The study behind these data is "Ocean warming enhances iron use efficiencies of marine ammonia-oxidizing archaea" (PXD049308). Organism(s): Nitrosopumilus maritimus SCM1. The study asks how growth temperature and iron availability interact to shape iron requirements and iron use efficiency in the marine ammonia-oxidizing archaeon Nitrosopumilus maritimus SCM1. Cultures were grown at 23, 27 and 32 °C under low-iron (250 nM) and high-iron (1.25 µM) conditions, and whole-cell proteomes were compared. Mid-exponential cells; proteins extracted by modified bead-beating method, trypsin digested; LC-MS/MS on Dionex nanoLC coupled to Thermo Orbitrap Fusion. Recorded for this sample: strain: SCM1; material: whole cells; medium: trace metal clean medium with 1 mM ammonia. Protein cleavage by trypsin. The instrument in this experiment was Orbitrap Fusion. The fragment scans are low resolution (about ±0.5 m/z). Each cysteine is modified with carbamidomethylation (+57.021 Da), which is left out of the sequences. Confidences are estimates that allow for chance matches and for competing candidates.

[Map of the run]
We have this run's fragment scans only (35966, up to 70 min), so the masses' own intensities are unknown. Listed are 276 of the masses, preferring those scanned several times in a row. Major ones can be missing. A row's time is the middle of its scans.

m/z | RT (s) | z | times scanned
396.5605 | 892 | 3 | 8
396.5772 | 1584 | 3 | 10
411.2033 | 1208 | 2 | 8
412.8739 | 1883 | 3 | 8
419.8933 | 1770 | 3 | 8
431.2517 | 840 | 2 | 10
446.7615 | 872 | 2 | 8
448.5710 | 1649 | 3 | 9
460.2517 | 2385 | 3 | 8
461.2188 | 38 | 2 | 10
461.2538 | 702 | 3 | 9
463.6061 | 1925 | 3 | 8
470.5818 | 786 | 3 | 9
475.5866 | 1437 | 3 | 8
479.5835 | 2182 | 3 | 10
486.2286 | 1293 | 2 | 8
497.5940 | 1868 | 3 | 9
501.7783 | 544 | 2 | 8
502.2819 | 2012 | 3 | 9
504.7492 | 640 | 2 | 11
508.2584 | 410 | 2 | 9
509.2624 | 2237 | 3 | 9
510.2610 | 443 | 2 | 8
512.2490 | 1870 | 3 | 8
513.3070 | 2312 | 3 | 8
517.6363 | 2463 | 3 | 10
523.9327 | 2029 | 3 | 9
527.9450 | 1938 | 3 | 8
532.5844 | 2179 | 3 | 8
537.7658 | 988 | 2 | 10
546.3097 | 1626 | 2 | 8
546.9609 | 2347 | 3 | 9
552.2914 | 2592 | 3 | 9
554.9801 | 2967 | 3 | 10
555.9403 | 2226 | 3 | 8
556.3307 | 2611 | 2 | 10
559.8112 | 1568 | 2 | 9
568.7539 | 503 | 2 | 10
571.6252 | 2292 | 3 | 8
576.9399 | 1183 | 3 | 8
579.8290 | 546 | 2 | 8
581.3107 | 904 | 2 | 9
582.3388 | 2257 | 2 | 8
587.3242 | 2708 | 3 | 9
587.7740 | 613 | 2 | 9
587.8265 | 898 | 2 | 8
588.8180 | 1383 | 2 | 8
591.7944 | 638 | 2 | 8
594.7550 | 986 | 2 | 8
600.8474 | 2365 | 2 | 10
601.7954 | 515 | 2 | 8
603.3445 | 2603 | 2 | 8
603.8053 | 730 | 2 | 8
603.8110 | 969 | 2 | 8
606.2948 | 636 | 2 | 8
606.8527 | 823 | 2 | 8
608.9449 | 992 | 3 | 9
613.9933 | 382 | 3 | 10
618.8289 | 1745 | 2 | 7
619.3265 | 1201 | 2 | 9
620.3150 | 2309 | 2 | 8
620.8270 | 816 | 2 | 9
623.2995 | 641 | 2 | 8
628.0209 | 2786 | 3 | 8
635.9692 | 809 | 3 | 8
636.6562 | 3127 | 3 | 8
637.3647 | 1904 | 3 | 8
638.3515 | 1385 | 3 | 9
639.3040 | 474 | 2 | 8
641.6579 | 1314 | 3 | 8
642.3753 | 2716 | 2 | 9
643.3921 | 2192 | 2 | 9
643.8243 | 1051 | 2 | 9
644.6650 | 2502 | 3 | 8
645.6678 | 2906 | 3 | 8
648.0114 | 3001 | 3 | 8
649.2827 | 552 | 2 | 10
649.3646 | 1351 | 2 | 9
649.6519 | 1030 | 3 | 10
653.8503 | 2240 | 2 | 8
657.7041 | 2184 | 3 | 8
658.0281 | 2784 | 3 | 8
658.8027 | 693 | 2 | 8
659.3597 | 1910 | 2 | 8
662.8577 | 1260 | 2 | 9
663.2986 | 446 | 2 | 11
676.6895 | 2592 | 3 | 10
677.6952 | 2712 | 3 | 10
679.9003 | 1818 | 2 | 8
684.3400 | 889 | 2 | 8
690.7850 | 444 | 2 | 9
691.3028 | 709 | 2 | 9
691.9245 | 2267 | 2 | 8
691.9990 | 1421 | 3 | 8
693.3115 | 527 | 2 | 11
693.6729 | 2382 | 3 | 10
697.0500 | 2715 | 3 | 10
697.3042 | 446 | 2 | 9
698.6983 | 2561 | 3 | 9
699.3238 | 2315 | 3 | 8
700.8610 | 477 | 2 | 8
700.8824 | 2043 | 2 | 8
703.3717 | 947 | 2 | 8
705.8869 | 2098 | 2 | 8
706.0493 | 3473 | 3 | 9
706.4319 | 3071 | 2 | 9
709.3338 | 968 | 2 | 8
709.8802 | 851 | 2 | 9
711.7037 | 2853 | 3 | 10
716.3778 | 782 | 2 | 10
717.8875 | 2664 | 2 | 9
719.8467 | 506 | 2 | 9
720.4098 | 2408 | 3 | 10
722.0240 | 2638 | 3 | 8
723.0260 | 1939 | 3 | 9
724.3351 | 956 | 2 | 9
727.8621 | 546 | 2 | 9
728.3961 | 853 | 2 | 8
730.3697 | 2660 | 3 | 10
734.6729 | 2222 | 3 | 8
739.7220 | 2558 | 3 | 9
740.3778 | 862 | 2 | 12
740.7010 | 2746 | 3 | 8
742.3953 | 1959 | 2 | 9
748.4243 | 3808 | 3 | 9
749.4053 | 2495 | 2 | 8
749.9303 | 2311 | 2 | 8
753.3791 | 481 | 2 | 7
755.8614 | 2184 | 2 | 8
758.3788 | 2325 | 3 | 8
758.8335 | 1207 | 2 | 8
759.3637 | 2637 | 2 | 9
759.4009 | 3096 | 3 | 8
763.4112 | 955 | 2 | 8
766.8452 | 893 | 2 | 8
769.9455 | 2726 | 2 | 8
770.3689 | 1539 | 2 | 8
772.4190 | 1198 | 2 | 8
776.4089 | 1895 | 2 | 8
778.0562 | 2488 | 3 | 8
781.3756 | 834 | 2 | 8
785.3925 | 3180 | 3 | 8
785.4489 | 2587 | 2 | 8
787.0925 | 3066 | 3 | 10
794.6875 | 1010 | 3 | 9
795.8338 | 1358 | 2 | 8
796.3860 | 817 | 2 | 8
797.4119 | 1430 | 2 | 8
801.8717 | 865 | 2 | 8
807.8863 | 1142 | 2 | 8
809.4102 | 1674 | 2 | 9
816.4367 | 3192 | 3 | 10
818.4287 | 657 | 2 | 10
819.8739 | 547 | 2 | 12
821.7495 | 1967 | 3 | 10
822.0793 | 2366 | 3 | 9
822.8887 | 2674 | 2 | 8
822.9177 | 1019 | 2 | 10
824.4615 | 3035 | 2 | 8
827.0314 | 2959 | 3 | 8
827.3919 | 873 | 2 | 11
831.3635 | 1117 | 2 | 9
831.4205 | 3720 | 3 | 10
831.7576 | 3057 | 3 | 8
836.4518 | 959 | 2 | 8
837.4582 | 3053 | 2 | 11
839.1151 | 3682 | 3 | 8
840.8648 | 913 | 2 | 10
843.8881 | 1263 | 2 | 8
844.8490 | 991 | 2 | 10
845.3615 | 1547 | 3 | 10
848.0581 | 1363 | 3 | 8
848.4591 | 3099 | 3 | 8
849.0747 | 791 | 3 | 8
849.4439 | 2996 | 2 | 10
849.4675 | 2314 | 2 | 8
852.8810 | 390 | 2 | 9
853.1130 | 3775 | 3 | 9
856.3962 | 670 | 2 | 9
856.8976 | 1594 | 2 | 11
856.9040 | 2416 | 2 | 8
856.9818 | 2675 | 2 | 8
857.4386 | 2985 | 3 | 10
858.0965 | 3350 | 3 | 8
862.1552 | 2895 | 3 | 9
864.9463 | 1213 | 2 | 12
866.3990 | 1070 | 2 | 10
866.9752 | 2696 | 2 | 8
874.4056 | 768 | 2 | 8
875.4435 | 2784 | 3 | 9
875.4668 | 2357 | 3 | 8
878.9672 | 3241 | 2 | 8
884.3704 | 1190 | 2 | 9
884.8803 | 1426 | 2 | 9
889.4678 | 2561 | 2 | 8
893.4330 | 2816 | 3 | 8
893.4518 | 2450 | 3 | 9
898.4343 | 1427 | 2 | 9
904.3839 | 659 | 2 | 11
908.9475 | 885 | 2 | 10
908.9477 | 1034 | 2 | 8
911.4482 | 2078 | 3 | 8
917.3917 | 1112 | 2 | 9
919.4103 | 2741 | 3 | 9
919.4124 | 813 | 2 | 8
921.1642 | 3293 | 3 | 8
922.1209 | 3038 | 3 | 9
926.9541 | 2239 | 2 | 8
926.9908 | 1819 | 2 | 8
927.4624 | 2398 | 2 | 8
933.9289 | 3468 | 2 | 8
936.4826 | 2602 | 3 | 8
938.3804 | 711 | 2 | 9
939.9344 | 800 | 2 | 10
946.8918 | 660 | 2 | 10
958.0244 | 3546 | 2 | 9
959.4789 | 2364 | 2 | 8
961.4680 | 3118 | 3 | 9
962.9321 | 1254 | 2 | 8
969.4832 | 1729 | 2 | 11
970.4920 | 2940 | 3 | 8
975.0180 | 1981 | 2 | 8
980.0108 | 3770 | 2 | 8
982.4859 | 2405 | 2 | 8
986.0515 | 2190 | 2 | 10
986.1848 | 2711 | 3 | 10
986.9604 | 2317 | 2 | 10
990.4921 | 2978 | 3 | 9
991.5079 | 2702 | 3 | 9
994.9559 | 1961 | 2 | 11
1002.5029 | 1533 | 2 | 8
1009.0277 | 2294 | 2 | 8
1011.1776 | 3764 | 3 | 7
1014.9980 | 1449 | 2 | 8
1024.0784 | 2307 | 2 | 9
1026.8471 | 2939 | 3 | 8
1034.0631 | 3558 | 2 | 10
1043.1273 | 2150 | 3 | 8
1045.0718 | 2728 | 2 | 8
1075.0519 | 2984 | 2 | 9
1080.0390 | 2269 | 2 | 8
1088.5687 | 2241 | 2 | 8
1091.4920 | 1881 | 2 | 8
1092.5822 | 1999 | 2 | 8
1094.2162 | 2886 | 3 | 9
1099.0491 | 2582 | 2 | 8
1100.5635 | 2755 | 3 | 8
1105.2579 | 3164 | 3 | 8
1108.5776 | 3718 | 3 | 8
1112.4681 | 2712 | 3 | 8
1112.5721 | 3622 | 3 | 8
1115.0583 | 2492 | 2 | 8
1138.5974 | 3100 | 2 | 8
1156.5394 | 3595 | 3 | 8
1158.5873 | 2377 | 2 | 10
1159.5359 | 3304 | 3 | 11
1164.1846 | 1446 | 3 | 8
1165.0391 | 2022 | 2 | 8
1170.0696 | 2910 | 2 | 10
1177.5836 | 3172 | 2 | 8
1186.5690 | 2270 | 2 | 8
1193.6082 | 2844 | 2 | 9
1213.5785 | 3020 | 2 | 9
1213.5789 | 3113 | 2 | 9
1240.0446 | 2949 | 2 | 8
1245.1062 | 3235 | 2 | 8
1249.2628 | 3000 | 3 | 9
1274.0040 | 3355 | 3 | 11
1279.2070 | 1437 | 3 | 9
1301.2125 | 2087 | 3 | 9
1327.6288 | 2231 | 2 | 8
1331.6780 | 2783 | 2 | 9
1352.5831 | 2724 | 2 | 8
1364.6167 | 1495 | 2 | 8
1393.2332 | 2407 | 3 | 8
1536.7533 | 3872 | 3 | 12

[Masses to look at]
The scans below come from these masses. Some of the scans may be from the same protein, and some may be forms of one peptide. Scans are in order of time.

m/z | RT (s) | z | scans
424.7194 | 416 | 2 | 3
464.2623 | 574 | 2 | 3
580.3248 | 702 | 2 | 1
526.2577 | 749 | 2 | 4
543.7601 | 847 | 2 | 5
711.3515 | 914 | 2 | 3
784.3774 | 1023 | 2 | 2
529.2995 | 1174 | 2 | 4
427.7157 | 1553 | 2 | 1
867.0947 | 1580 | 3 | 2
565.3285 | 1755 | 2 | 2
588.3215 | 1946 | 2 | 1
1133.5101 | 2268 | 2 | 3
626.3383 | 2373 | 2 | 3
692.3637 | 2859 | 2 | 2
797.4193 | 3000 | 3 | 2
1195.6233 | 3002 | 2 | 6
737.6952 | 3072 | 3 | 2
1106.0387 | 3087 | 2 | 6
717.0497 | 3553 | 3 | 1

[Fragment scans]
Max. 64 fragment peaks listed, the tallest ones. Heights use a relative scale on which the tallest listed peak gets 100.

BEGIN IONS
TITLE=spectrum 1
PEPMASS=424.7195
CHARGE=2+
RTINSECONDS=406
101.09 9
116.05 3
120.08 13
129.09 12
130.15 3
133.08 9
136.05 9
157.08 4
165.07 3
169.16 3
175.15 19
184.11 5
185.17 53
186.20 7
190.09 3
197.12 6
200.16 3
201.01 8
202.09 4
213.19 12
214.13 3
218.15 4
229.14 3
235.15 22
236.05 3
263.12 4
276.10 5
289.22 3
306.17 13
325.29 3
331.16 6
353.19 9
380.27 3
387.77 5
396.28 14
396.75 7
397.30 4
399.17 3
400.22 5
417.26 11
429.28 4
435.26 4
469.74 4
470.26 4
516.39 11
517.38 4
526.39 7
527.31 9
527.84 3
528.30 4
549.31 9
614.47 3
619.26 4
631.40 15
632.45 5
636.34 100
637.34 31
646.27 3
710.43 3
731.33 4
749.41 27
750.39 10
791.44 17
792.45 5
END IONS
Suggested sequence: VLSNEMR, 0.99
Explained peaks:
636.34	y5
185.17	a2
637.34	y5 iso1
749.41	y6
175.15	y1
396.28	b4-18
306.17	y2
213.19	b2
417.26	y3-18
750.39	y6 iso1
549.31	y4
435.26	y3
731.33	y6-18
619.26	y5-17
289.22	y2-17

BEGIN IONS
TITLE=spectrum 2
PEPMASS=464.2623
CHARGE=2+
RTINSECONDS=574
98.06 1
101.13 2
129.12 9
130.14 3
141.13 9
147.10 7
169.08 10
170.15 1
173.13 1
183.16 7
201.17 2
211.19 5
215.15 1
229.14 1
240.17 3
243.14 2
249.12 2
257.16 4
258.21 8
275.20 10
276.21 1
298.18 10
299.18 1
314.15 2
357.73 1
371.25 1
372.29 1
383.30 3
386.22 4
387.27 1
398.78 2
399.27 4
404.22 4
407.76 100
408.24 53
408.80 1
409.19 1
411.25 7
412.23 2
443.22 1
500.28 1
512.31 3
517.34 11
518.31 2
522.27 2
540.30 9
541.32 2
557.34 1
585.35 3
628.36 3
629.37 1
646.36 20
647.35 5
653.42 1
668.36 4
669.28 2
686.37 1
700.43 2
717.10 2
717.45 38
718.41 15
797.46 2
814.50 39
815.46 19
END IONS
Suggested sequence: IPAELEQK, 0.99
Explained peaks:
407.76	y7^2
814.50	y7
717.45	y6
646.36	y5
815.46	y7 iso1
718.41	y6 iso1
517.34	y4
275.20	y2
129.12	y1-18
258.21	y2-17
183.16	a2
411.25	b4
147.10	y1
647.35	y5 iso1
211.19	b2
386.22	y3-18
257.16	y2-18
404.22	y3
628.36	y5-18
383.30	a4
398.78	y7-18^2
412.23	b4 iso1
518.31	y4 iso1

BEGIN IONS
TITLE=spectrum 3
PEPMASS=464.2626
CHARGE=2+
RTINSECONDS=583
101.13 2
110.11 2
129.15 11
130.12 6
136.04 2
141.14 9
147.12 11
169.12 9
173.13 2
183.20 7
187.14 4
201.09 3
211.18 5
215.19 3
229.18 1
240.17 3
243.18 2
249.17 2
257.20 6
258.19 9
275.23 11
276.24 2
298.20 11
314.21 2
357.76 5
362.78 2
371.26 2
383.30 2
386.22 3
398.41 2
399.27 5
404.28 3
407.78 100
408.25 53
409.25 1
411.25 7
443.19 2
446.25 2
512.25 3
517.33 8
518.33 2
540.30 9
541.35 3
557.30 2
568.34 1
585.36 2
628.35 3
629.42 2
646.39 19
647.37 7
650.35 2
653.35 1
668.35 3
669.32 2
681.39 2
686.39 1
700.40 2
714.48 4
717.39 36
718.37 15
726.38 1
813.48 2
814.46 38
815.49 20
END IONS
Same precursor as scan 2 and at about the same time. Recurring here: that scan's y1, y2, y3, y4, y5, y6, y7 and y7^2.
Suggested sequence: IPAELEQK, 0.99
Explained peaks:
407.78	y7^2
814.46	y7
717.39	y6
815.49	y7 iso1
646.39	y5
718.37	y6 iso1
129.15	y1-18
147.12	y1
275.23	y2
258.19	y2-17
517.33	y4
183.20	a2
647.37	y5 iso1
411.25	b4
257.20	y2-18
211.18	b2
628.35	y5-18
404.28	y3
386.22	y3-18
518.33	y4 iso1
383.30	a4
653.35	b6

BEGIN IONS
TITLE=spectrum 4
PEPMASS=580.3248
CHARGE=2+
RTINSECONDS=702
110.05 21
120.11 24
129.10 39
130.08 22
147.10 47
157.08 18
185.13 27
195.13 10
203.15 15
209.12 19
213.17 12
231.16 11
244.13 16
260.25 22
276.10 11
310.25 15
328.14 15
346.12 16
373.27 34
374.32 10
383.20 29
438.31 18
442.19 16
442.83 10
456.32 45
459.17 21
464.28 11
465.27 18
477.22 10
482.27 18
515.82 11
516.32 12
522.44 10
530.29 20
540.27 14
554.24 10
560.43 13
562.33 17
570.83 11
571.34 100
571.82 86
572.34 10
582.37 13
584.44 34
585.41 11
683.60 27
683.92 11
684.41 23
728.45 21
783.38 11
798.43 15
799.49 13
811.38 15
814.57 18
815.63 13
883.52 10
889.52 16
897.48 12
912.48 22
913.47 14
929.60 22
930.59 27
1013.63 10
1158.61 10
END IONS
Suggested sequence: ETDMVKPVLK, 0.99
Explained peaks:
571.34	precursor-18^2
147.10	y1
456.32	y4
129.10	y1-18
584.44	y5
683.60	y6
929.60	y8
260.25	y2
459.17	b4-18
814.57	y7
465.27	y8^2
438.31	y4-18
346.12	b3
203.15	a2
328.14	b3-18
213.17	b2-18
515.82	y9^2
231.16	b2
783.38	b7-18
585.41	y5 iso1
1013.63	b9 or y9-17
883.52	b8-17
477.22	b4

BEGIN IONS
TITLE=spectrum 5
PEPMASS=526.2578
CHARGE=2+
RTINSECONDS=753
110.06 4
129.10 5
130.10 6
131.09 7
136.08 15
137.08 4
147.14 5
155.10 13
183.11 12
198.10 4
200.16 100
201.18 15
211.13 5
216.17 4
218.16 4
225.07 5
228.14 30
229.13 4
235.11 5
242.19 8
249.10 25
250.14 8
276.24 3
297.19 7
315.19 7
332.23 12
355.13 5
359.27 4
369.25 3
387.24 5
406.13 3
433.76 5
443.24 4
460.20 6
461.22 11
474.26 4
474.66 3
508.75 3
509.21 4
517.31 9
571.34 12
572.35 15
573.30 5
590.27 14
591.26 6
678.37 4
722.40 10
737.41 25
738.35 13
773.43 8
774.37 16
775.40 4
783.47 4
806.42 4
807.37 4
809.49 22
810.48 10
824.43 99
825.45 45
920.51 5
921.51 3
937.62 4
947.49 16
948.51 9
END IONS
Suggested sequence: NLSFEENAK, 0.99
Explained peaks:
200.16	a2
824.43	y7
825.45	y7 iso1
228.14	b2
737.41	y6
572.35	y5-18
590.27	y5
738.35	y6 iso1
332.23	y3
461.22	y4
517.31	precursor-18^2
297.19	b3-18
591.26	b5
130.10	y1-17
211.13	b2-17
129.10	y1-18
920.51	y8-17
147.14	y1
937.62	y8
807.37	y7-17
218.16	y2
443.24	y4-18
369.25	y6^2
921.51	y8-17 iso1

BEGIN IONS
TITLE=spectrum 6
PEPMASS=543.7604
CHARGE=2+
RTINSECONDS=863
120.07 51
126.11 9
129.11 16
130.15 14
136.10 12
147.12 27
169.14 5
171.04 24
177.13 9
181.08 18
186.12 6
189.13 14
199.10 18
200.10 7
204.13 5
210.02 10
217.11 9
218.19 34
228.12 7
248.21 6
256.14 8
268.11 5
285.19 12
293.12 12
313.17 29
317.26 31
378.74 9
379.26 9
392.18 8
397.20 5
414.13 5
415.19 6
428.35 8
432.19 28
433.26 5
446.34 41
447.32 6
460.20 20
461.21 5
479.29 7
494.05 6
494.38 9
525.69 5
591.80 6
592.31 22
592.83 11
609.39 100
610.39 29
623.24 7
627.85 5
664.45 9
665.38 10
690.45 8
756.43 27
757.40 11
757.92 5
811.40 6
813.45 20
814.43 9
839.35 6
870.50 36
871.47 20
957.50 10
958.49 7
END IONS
Suggested sequence: ESGGFYEVAK, 0.99
Explained peaks:
609.39	y5
120.07	immonium F
446.34	y4
870.50	y8
218.19	y2
317.26	y3
610.39	y5 iso1
313.17	b4-18
756.43	y6
147.12	y1
592.31	y5-17
460.20	b5-18
813.45	y7
871.47	y8 iso1
199.10	b2-18
129.11	y1-18
189.13	a2
136.10	immonium Y
757.40	y6 iso1
957.50	y9
217.11	b2
378.74	y6^2
814.43	y7 iso1
256.14	b3-18
428.35	y4-18
479.29	y9^2
623.24	b6-18
958.49	y9 iso1
447.32	y4 iso1

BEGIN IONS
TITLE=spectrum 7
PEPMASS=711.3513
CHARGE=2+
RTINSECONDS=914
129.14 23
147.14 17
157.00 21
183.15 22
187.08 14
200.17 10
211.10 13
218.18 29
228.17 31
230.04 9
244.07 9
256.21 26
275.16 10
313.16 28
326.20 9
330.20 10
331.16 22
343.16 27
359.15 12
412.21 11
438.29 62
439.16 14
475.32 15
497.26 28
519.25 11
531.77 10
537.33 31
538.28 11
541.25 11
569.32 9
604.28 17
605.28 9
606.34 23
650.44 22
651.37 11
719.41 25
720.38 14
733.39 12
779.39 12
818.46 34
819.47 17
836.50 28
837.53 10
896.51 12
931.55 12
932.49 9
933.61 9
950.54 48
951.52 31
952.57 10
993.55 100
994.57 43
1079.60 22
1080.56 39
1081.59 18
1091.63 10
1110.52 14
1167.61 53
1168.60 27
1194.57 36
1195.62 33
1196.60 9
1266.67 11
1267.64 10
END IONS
Suggested sequence: LNDENGEIVGYAK, 0.99
Explained peaks:
438.29	y4
950.54	y9
1194.57	y11
1195.62	y11 iso1
228.17	b2
537.33	y5
951.52	y9 iso1
218.18	y2
836.50	y8
343.16	b3
129.14	y1-18
650.44	y6
1079.60	y10
147.14	y1
439.16	y4 iso1
211.10	b2-17
779.39	y7
651.37	y6 iso1
538.28	y5 iso1
519.25	y5-18
200.17	a2 or y2-18
837.53	y8 iso1
326.20	b3-17
569.32	b5-17

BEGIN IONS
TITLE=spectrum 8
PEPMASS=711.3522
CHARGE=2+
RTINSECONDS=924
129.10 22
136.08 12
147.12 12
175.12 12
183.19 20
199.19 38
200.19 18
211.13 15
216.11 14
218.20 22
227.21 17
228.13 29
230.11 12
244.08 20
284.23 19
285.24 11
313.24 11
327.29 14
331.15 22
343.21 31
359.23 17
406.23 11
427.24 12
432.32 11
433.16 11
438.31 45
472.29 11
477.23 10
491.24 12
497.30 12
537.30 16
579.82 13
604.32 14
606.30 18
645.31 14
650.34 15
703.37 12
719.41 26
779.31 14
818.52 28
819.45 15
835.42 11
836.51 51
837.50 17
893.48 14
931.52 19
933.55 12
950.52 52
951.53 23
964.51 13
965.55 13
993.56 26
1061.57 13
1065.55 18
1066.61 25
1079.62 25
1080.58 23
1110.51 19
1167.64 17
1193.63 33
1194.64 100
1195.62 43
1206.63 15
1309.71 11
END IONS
The same precursor as scan 7 and at about the same time. The peaks in common include that scan's y2, y4, y5, y6, y8, y9, y10 and y11.
Suggested sequence: LNDENGEIVGYAK, 0.99
Explained peaks:
1194.64	y11
950.52	y9
836.51	y8
438.31	y4
1195.62	y11 iso1
343.21	b3
228.13	b2
818.52	y8-18
1079.62	y10
951.53	y9 iso1
129.10	y1-18
218.20	y2
837.50	y8 iso1
537.30	y5
211.13	b2-17
650.34	y6
1061.57	y10-18
933.55	y9-17
147.12	y1
136.08	immonium Y
472.29	b4

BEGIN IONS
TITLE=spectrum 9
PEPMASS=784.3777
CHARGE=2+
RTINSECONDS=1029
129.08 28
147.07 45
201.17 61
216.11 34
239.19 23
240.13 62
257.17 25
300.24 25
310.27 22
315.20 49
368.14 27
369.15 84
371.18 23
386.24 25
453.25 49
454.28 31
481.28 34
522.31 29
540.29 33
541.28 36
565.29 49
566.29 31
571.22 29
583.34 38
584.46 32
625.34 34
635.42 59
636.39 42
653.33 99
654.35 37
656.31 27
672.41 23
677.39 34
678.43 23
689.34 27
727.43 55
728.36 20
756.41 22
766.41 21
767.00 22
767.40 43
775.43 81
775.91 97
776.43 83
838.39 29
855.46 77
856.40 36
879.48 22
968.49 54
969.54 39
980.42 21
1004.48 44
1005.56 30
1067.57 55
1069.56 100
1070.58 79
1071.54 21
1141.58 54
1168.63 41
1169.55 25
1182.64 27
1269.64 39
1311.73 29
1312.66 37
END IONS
Suggested sequence: QQEITIQADCAYK, 0.99
Explained peaks:
1069.56	y9
369.15	b3-17
775.43	precursor-18^2
1070.58	y9 iso1
855.46	y7
240.13	b2-17
727.43	y6
968.49	y8
147.07	y1
969.54	y8 iso1
583.34	b5-17
541.28	y4
856.40	y7 iso1
481.28	b4-18
838.39	y7-17
1311.73	y11
129.08	y1-18
1182.64	y10
656.31	y5
368.14	b3-18
257.17	b2
386.24	b3
239.19	b2-18
310.27	y2
728.36	y6 iso1

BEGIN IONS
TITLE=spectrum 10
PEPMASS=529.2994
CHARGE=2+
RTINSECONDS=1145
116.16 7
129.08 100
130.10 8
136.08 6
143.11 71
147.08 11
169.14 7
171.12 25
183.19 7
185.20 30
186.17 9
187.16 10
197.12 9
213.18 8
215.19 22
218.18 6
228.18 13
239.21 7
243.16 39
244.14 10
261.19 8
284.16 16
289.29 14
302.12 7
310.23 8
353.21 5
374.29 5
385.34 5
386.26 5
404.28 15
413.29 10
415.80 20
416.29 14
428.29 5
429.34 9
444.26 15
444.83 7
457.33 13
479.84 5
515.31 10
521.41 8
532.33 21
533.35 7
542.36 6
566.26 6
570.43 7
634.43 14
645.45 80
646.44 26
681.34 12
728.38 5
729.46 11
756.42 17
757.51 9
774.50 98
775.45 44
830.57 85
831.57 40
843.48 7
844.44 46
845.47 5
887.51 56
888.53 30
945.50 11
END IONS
Suggested sequence: GIIEIQDAAK, 0.99
Explained peaks:
129.08	y1-18
774.50	y7
645.45	y6
143.11	a2
887.51	y8
775.45	y7 iso1
888.53	y8 iso1
646.44	y6 iso1
171.12	b2
532.33	y5
756.42	y7-18
284.16	b3
404.28	y4
444.26	y8^2
289.29	y3
147.08	y1
515.31	y5-17
413.29	b4
757.51	y7-18 iso1
533.35	y5 iso1
218.18	y2
386.26	y4-18
385.34	a4

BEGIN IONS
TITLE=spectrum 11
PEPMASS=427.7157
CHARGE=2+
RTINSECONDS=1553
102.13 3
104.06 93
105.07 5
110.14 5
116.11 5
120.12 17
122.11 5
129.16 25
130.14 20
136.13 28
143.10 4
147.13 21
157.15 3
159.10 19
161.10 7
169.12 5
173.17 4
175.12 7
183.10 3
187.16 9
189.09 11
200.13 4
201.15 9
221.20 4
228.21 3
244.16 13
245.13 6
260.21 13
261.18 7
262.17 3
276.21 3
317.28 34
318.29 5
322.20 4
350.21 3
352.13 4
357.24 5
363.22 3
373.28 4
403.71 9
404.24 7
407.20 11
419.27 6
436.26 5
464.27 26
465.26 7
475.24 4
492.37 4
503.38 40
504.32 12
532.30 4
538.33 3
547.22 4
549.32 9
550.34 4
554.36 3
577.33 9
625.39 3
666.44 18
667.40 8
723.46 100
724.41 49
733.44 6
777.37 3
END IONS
Suggested sequence: MGYWGLK, 0.99
Explained peaks:
723.46	y6
724.41	y6 iso1
503.38	y4
317.28	y3
136.13	immonium Y
129.16	y1-18
147.13	y1
159.10	immonium W
666.44	y5
260.21	y2
504.32	y4 iso1
189.09	b2
577.33	b5-18
667.40	y5 iso1
161.10	a2
352.13	b3
538.33	b4

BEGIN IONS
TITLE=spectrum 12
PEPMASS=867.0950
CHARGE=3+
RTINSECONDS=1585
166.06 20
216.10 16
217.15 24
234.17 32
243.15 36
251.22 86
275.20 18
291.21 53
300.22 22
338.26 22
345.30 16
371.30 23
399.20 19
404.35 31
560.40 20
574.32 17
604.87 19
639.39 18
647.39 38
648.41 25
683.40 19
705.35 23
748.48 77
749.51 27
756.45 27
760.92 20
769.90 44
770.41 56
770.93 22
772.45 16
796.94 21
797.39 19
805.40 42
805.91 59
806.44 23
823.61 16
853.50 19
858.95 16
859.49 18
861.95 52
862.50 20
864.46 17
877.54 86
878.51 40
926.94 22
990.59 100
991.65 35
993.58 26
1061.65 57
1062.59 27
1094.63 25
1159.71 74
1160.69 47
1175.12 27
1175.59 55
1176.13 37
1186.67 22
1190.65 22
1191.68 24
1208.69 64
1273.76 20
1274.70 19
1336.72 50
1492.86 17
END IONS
Suggested sequence: LHSVFVHSDDASNEALETSGVISGK, 0.99
Explained peaks:
990.59	y10
877.54	y9
251.22	b2
748.48	y8
1208.69	b11
1061.65	y11
291.21	y3
861.95	b16^2
769.90	b14^2
805.40	b15^2
878.51	y9 iso1
647.39	y7
991.65	y10 iso1
404.35	y4
749.51	y8 iso1
1062.59	y11 iso1
1175.12	y23^2
705.35	b13^2
1190.65	y12 or b11-18
338.26	b3
760.92	b14-18^2
560.40	y6
604.87	b11^2
683.40	b6
859.49	y9-18
639.39	b12-18^2

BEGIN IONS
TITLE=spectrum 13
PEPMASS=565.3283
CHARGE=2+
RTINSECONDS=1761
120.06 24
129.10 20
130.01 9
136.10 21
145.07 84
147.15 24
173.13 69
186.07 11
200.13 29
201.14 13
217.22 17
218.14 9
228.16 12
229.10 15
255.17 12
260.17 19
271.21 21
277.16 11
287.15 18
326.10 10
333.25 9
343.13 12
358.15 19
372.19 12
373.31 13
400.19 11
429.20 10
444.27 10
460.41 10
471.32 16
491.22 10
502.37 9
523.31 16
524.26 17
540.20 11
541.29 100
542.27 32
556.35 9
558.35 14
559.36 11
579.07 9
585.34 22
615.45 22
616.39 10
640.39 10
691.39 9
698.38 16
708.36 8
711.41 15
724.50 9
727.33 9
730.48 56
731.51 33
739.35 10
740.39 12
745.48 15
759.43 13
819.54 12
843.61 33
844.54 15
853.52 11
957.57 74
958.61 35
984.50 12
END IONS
Suggested sequence: TANIDLEIIK, 0.99
Explained peaks:
145.07	a2
957.57	y8
173.13	b2
730.48	y6
958.61	y8 iso1
843.61	y7
731.51	y6 iso1
147.15	y1
615.45	y5
129.10	y1-18
260.17	y2
287.15	b3
844.54	y7 iso1
373.31	y3
372.19	a4
740.39	b7-17
400.19	b4
616.39	y5 iso1
739.35	b7-18
556.35	precursor-18^2
502.37	y4

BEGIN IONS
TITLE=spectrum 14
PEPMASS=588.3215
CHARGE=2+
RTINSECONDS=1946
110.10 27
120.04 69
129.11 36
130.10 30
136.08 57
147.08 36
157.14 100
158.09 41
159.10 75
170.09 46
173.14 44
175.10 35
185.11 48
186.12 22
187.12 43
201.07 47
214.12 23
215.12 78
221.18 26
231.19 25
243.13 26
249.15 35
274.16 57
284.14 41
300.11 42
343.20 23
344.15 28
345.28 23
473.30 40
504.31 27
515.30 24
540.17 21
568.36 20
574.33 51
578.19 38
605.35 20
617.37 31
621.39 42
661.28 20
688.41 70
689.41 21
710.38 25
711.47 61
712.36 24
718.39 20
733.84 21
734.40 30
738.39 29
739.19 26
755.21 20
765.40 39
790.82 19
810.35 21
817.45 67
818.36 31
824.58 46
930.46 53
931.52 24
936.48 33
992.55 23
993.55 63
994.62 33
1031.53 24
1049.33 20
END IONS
Against scan 4, the neutral mass is about 15.99 Da heavier. Shared peaks include scan 4's b2 and y1. Moved by the same mass, divided by the ion's charge: scan 4's y8^2 to 473.30.
Suggested sequence: ETDM[Oxidation]VKPVLK, 0.75
Explained peaks:
817.45	b7
473.30	y8^2
147.08	y1
129.11	y1-18
818.36	b7 iso1
243.13	y2-17
231.19	b2

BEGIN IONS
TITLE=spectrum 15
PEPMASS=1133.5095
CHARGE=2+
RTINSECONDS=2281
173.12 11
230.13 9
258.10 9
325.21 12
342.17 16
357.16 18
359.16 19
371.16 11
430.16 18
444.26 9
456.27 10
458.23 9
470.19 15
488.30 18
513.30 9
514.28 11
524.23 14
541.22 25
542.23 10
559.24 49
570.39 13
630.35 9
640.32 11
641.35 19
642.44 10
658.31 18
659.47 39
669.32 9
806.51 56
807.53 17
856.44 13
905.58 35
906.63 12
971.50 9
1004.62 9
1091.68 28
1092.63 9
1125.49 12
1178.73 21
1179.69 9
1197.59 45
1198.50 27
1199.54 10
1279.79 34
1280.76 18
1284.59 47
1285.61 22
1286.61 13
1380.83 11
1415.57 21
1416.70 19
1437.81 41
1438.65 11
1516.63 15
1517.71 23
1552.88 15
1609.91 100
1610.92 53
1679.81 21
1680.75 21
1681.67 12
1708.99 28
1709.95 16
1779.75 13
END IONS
Suggested sequence: GMISVVYTMSPEDTNAMYEK, 0.99
Explained peaks:
1284.59	y11
1197.59	y10
1198.50	y10 iso1
1285.61	y11 iso1
1679.81	y14 or b16-17
1415.57	y12
641.35	y5
1416.70	y12 iso1
488.30	b5
470.19	b5-18
1516.63	y13
856.44	y7
570.39	y4
371.16	b4-18
642.44	y5 iso1
971.50	y8
258.10	y2-18

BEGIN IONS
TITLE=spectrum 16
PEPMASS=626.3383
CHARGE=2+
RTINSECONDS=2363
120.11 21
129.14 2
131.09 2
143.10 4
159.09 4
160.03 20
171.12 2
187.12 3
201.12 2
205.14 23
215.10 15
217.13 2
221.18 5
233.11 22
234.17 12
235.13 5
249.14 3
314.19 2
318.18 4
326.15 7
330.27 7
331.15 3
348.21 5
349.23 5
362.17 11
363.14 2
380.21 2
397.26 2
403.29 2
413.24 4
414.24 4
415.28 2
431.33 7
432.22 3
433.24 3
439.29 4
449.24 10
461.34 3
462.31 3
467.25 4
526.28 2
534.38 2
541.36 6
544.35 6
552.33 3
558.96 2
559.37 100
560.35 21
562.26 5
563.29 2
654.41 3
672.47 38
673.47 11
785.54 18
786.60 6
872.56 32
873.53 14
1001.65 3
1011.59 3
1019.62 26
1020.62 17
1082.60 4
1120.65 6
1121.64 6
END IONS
Suggested sequence: MTFSIIPLDSK, 0.99
Explained peaks:
559.37	y5
672.47	y6
872.56	y8
1019.62	y9
205.14	a2
233.11	b2
560.35	y5 iso1
120.11	immonium F
785.54	y7
1020.62	y9 iso1
215.10	b2-18
873.53	y8 iso1
234.17	y2
362.17	b3-18
673.47	y6 iso1
449.24	b4-18
786.60	y7 iso1
1120.65	y10
541.36	y5-18
349.23	y3
562.26	b5-18
467.25	b4
439.29	a4
1001.65	y9-18
654.41	y6-18
462.31	y4
129.14	y1-18
380.21	b3
217.13	y2-17
563.29	b5-18 iso1

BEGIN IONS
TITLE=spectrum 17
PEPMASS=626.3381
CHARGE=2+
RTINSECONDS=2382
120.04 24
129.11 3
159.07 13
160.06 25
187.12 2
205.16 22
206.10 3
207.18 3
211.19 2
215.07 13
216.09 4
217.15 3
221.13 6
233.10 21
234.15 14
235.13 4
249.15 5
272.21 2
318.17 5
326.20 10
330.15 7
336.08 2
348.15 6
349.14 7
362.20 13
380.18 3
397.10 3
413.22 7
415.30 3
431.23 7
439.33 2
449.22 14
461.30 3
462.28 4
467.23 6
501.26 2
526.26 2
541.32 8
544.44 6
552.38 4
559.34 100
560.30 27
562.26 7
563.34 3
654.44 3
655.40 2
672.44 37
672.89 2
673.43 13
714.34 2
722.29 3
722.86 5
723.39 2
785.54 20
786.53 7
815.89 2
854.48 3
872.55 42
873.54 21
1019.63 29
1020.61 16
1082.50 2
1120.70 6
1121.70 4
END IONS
Same precursor as scan 16 and at about the same time. The peaks in common include that scan's y3, y4, y5, y6, y7, y8, y9 and y10.
Suggested sequence: MTFSIIPLDSK, 0.99
Explained peaks:
559.34	y5
872.55	y8
672.44	y6
1019.63	y9
560.30	y5 iso1
120.04	immonium F
205.16	a2
873.54	y8 iso1
233.10	b2
785.54	y7
1020.61	y9 iso1
449.22	b4-18
234.15	y2
215.07	b2-18
362.20	b3-18
541.32	y5-18
349.14	y3
786.53	y7 iso1
562.26	b5-18
1120.70	y10
467.23	b4
462.28	y4
1121.70	y10 iso1
380.18	b3
654.44	y6-18
129.11	y1-18
563.34	b5-18 iso1
854.48	y8-18

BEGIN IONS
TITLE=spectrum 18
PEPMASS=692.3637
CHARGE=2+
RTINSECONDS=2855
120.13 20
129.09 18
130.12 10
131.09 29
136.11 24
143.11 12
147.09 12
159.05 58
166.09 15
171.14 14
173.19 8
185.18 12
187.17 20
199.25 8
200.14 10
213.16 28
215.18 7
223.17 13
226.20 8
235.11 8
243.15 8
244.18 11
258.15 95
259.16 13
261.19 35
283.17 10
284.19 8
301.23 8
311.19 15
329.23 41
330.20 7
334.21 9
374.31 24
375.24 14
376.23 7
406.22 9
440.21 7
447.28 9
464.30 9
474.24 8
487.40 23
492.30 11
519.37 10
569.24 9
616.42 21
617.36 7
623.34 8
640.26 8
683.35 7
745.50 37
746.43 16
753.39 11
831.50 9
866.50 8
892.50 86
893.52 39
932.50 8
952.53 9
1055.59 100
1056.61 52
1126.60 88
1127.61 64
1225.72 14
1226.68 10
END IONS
Suggested sequence: SAVAYFEELLNK, 0.99
Explained peaks:
1055.59	y8
258.15	b3
1126.60	y9
892.50	y7
1127.61	y9 iso1
159.05	b2
1056.61	y8 iso1
329.23	b4
893.52	y7 iso1
745.50	y6
261.19	y2
131.09	a2
136.11	immonium Y
374.31	y3
487.40	y4
616.42	y5
120.13	immonium F
129.09	y1-18
746.43	y6 iso1
311.19	b4-18
1225.72	y10
147.09	y1
492.30	b5
244.18	y2-17
1226.68	y10 iso1
464.30	a5
243.15	y2-18
301.23	a4
474.24	b5-18
683.35	precursor-18^2
617.36	y5 iso1

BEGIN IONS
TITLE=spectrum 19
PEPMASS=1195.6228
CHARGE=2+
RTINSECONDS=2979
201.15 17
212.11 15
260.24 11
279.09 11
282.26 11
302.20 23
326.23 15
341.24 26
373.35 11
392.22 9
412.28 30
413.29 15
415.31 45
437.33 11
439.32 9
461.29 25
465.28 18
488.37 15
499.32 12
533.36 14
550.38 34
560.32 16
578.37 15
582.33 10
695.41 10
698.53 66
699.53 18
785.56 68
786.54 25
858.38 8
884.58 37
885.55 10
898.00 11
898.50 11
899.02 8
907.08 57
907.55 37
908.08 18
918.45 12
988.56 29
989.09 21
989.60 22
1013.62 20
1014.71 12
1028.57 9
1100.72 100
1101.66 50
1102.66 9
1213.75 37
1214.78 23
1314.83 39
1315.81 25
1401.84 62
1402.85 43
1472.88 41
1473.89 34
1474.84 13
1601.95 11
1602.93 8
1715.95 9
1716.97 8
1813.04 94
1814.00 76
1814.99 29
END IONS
Suggested sequence: LSVDYPNEASTISEVSPLDLLK, 0.99
Explained peaks:
1100.72	y10
1813.04	y17
1814.00	y17 iso1
785.56	y7
698.53	y6
1401.84	y13
907.08	y17^2
1101.66	y10 iso1
415.31	b4
1402.85	y13 iso1
1472.88	y14
1314.83	y12
1213.75	y11
884.58	y8
550.38	a5
1473.89	y14 iso1
988.56	y18^2
786.54	y7 iso1
1315.81	y12 iso1
1214.78	y11 iso1
1013.62	y9
699.53	y6 iso1
201.15	b2
560.32	b5-18
488.37	y4
578.37	b5
918.45	b8
1014.71	y9 iso1
282.26	b3-18
1601.95	y15
260.24	y2
373.35	y3
885.55	y8 iso1
1715.95	y16
1602.93	y15 iso1
1716.97	y16 iso1

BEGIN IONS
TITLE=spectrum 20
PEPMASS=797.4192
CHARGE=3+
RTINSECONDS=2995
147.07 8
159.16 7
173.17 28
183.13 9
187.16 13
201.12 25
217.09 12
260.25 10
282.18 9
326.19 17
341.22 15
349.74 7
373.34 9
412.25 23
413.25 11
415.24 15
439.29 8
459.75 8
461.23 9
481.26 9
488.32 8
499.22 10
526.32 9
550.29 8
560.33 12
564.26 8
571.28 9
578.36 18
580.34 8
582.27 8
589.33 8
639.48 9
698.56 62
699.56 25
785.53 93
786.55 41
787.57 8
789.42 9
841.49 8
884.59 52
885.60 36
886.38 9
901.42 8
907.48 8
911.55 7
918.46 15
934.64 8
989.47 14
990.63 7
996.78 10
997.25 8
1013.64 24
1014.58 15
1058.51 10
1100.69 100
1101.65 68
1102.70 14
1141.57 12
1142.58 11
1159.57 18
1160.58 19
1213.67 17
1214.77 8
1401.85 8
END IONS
The same neutral mass as scan 19, at another charge and at about the same time. The peaks in common include that scan's y6, y7, y8, y9, y10, y11, y13 and y17^2.
Suggested sequence: LSVDYPNEASTISEVSPLDLLK, 0.99
Explained peaks:
1100.69	y10
785.53	y7
1101.65	y10 iso1
698.56	y6
884.59	y8
786.55	y7 iso1
885.60	y8 iso1
173.17	a2
201.12	b2
699.56	y6 iso1
1013.64	y9
1160.58	b11-17
1159.57	b11-18
578.36	b5
1213.67	y11
1014.58	y9 iso1
918.46	b8
415.24	b4
989.47	b9
187.16	y3^2
560.33	b5-18
1058.51	b10-18
260.25	y2
789.42	b7
183.13	b2-18
373.34	y3
282.18	b3-18
901.42	b8-17
459.75	b8^2
488.32	y4
1401.85	y13
907.48	y17^2
580.34	b11-18^2
1214.77	y11 iso1
550.29	a5
147.07	y1
589.33	b11^2
349.74	y6^2
990.63	b9 iso1

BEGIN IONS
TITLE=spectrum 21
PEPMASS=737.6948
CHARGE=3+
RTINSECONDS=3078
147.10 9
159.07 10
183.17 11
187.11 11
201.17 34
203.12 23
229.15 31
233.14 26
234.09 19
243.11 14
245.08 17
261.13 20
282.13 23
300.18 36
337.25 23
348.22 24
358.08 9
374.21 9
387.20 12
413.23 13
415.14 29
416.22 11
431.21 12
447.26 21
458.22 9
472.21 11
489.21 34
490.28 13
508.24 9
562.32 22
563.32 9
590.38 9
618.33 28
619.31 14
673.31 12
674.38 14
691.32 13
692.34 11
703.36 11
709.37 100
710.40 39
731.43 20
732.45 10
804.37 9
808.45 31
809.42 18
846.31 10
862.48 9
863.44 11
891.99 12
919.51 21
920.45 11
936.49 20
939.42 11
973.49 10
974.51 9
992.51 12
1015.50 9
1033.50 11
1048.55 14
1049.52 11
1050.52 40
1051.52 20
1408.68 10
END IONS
Suggested sequence: EVAMPYIDEINQVFDVNSK, 0.99
Explained peaks:
709.37	y6
1050.52	y9
710.40	y6 iso1
300.18	b3
201.17	a2
808.45	y7
229.15	b2
348.22	y3
282.13	b3-18
562.32	y5
919.51	b8 or y8-17
447.26	y4
1051.52	y9 iso1
936.49	y8
809.42	y7 iso1
1048.55	b9
691.32	b6
413.23	b4-18
431.21	b4
673.31	b6-18
1049.52	b9 iso1
147.10	y1
804.37	b7
563.32	y5 iso1

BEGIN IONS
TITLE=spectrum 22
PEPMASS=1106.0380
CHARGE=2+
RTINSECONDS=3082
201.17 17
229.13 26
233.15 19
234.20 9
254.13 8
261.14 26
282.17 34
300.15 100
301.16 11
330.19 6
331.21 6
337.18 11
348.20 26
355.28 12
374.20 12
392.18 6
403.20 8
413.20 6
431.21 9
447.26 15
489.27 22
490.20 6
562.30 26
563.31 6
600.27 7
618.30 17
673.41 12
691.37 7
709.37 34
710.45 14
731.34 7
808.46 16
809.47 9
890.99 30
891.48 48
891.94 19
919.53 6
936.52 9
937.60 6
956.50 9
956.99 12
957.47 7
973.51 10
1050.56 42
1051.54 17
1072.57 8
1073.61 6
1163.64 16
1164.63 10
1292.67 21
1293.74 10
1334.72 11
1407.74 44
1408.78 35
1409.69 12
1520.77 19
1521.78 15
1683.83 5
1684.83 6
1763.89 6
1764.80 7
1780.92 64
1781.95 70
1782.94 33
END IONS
Same neutral mass as scan 21, in a different charge state and at about the same time. Recurring here: scan 21's b4, y3, y4, y5, y6, y7, y8 and y9.
Suggested sequence: EVAMPYIDEINQVFDVNSK, 0.99
Explained peaks:
300.15	b3
1781.95	y15 iso1
1780.92	y15
1407.74	y12
1050.56	y9
1408.78	y12 iso1
282.17	b3-18
709.37	y6
890.99	y15^2
562.30	y5
229.13	b2
348.20	y3
1292.67	y11
1520.77	y13
1051.54	y9 iso1
201.17	a2
1163.64	y10
808.46	y7
1521.78	y13 iso1
447.26	y4
710.45	y6 iso1
673.41	b6-18
1164.63	y10 iso1
1293.74	y11 iso1
234.20	y2
809.47	y7 iso1
956.50	y16^2
936.52	y8
431.21	b4
403.20	a4
1764.80	b15
563.31	y5 iso1
331.21	y3-17
937.60	y8 iso1
1684.83	y14 iso1
1763.89	y15-17
330.19	y3-18
413.20	b4-18
1683.83	y14

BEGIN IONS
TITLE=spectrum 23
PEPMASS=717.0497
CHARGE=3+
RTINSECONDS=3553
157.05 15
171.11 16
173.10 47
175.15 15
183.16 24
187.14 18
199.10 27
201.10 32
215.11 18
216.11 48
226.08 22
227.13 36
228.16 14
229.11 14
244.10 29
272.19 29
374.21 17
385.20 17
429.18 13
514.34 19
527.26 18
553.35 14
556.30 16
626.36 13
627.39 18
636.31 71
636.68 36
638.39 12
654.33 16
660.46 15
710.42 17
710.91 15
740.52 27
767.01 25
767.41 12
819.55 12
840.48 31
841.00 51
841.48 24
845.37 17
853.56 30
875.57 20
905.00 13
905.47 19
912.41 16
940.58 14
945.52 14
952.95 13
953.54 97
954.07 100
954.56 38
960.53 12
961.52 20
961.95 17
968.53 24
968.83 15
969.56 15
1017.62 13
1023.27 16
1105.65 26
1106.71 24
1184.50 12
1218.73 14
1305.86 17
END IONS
Suggested sequence: NEPEFINSLHDILLELPR, 0.99
Explained peaks:
953.54	y16^2
636.31	y16^3
216.11	a2
840.48	y14^2
853.56	y7
244.10	b2
272.19	y2
740.52	y6
1105.65	y9
767.01	y13^2
968.53	y8
226.08	b2-18
514.34	y4
905.47	y15^2
627.39	y5
385.20	y3
1305.86	y11
710.42	y12^2
175.15	y1
553.35	y9^2
1218.73	y10

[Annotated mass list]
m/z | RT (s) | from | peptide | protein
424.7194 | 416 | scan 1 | VLSNEMR | Metal dependent phosphohydrolase (A9A4E2)
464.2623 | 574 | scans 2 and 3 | IPAELEQK | Uncharacterized protein (A9A5S0)
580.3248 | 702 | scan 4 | ETDMVKPVLK | Metal dependent phosphohydrolase (A9A4E2)
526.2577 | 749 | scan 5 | NLSFEENAK | Uncharacterized protein (A9A5S0)
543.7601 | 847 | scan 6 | ESGGFYEVAK | Uncharacterized protein (A9A5S0)
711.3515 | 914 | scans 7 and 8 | LNDENGEIVGYAK | Metal dependent phosphohydrolase (A9A4E2)
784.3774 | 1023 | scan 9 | QQEITIQADCAYK | Metal dependent phosphohydrolase (A9A4E2)
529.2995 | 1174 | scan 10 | GIIEIQDAAK | Uncharacterized protein (A9A5S0)
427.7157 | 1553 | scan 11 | MGYWGLK | Metal dependent phosphohydrolase (A9A4E2)
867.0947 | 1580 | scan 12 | LHSVFVHSDDASNEALETSGVISGK | Uncharacterized protein (A9A5S0)
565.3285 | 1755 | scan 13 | TANIDLEIIK | Metal dependent phosphohydrolase (A9A4E2)
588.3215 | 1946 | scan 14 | ETDM[Oxidation]VKPVLK (uncertain) | Metal dependent phosphohydrolase (A9A4E2), if the peptide is right
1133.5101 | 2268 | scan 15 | GMISVVYTMSPEDTNAMYEK | Uncharacterized protein (A9A5S0)
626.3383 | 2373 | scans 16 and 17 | MTFSIIPLDSK | Uncharacterized protein (A9A5S0)
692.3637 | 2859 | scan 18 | SAVAYFEELLNK | Metal dependent phosphohydrolase (A9A4E2)
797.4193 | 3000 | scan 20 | LSVDYPNEASTISEVSPLDLLK | Uncharacterized protein (A9A5S0)
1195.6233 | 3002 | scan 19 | LSVDYPNEASTISEVSPLDLLK | Uncharacterized protein (A9A5S0)
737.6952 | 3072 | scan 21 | EVAMPYIDEINQVFDVNSK | Uncharacterized protein (A9A5S0)
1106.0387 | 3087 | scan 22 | EVAMPYIDEINQVFDVNSK | Uncharacterized protein (A9A5S0)
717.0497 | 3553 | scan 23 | NEPEFINSLHDILLELPR | Metal dependent phosphohydrolase (A9A4E2)

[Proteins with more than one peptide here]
- Scans 1, 4, 7, 8, 9, 11, 13, 18 and 23: 8 peptides of Metal dependent phosphohydrolase (Nmar_0735, A9A4E2). These scans cover residues 122-131, 218-246, 261-273, 288-305, 329-341 and 374-380 of its 437 residues. Scan 14 may belong here too.
- Scans 2, 3, 5, 6, 10, 12, 15, 16, 17, 19, 20, 21 and 22: 9 peptides of Uncharacterized protein (Nmar_1179, A9A5S0). These scans cover residues 63-70, 110-183, 195-224 and 231-252 of its 381 residues.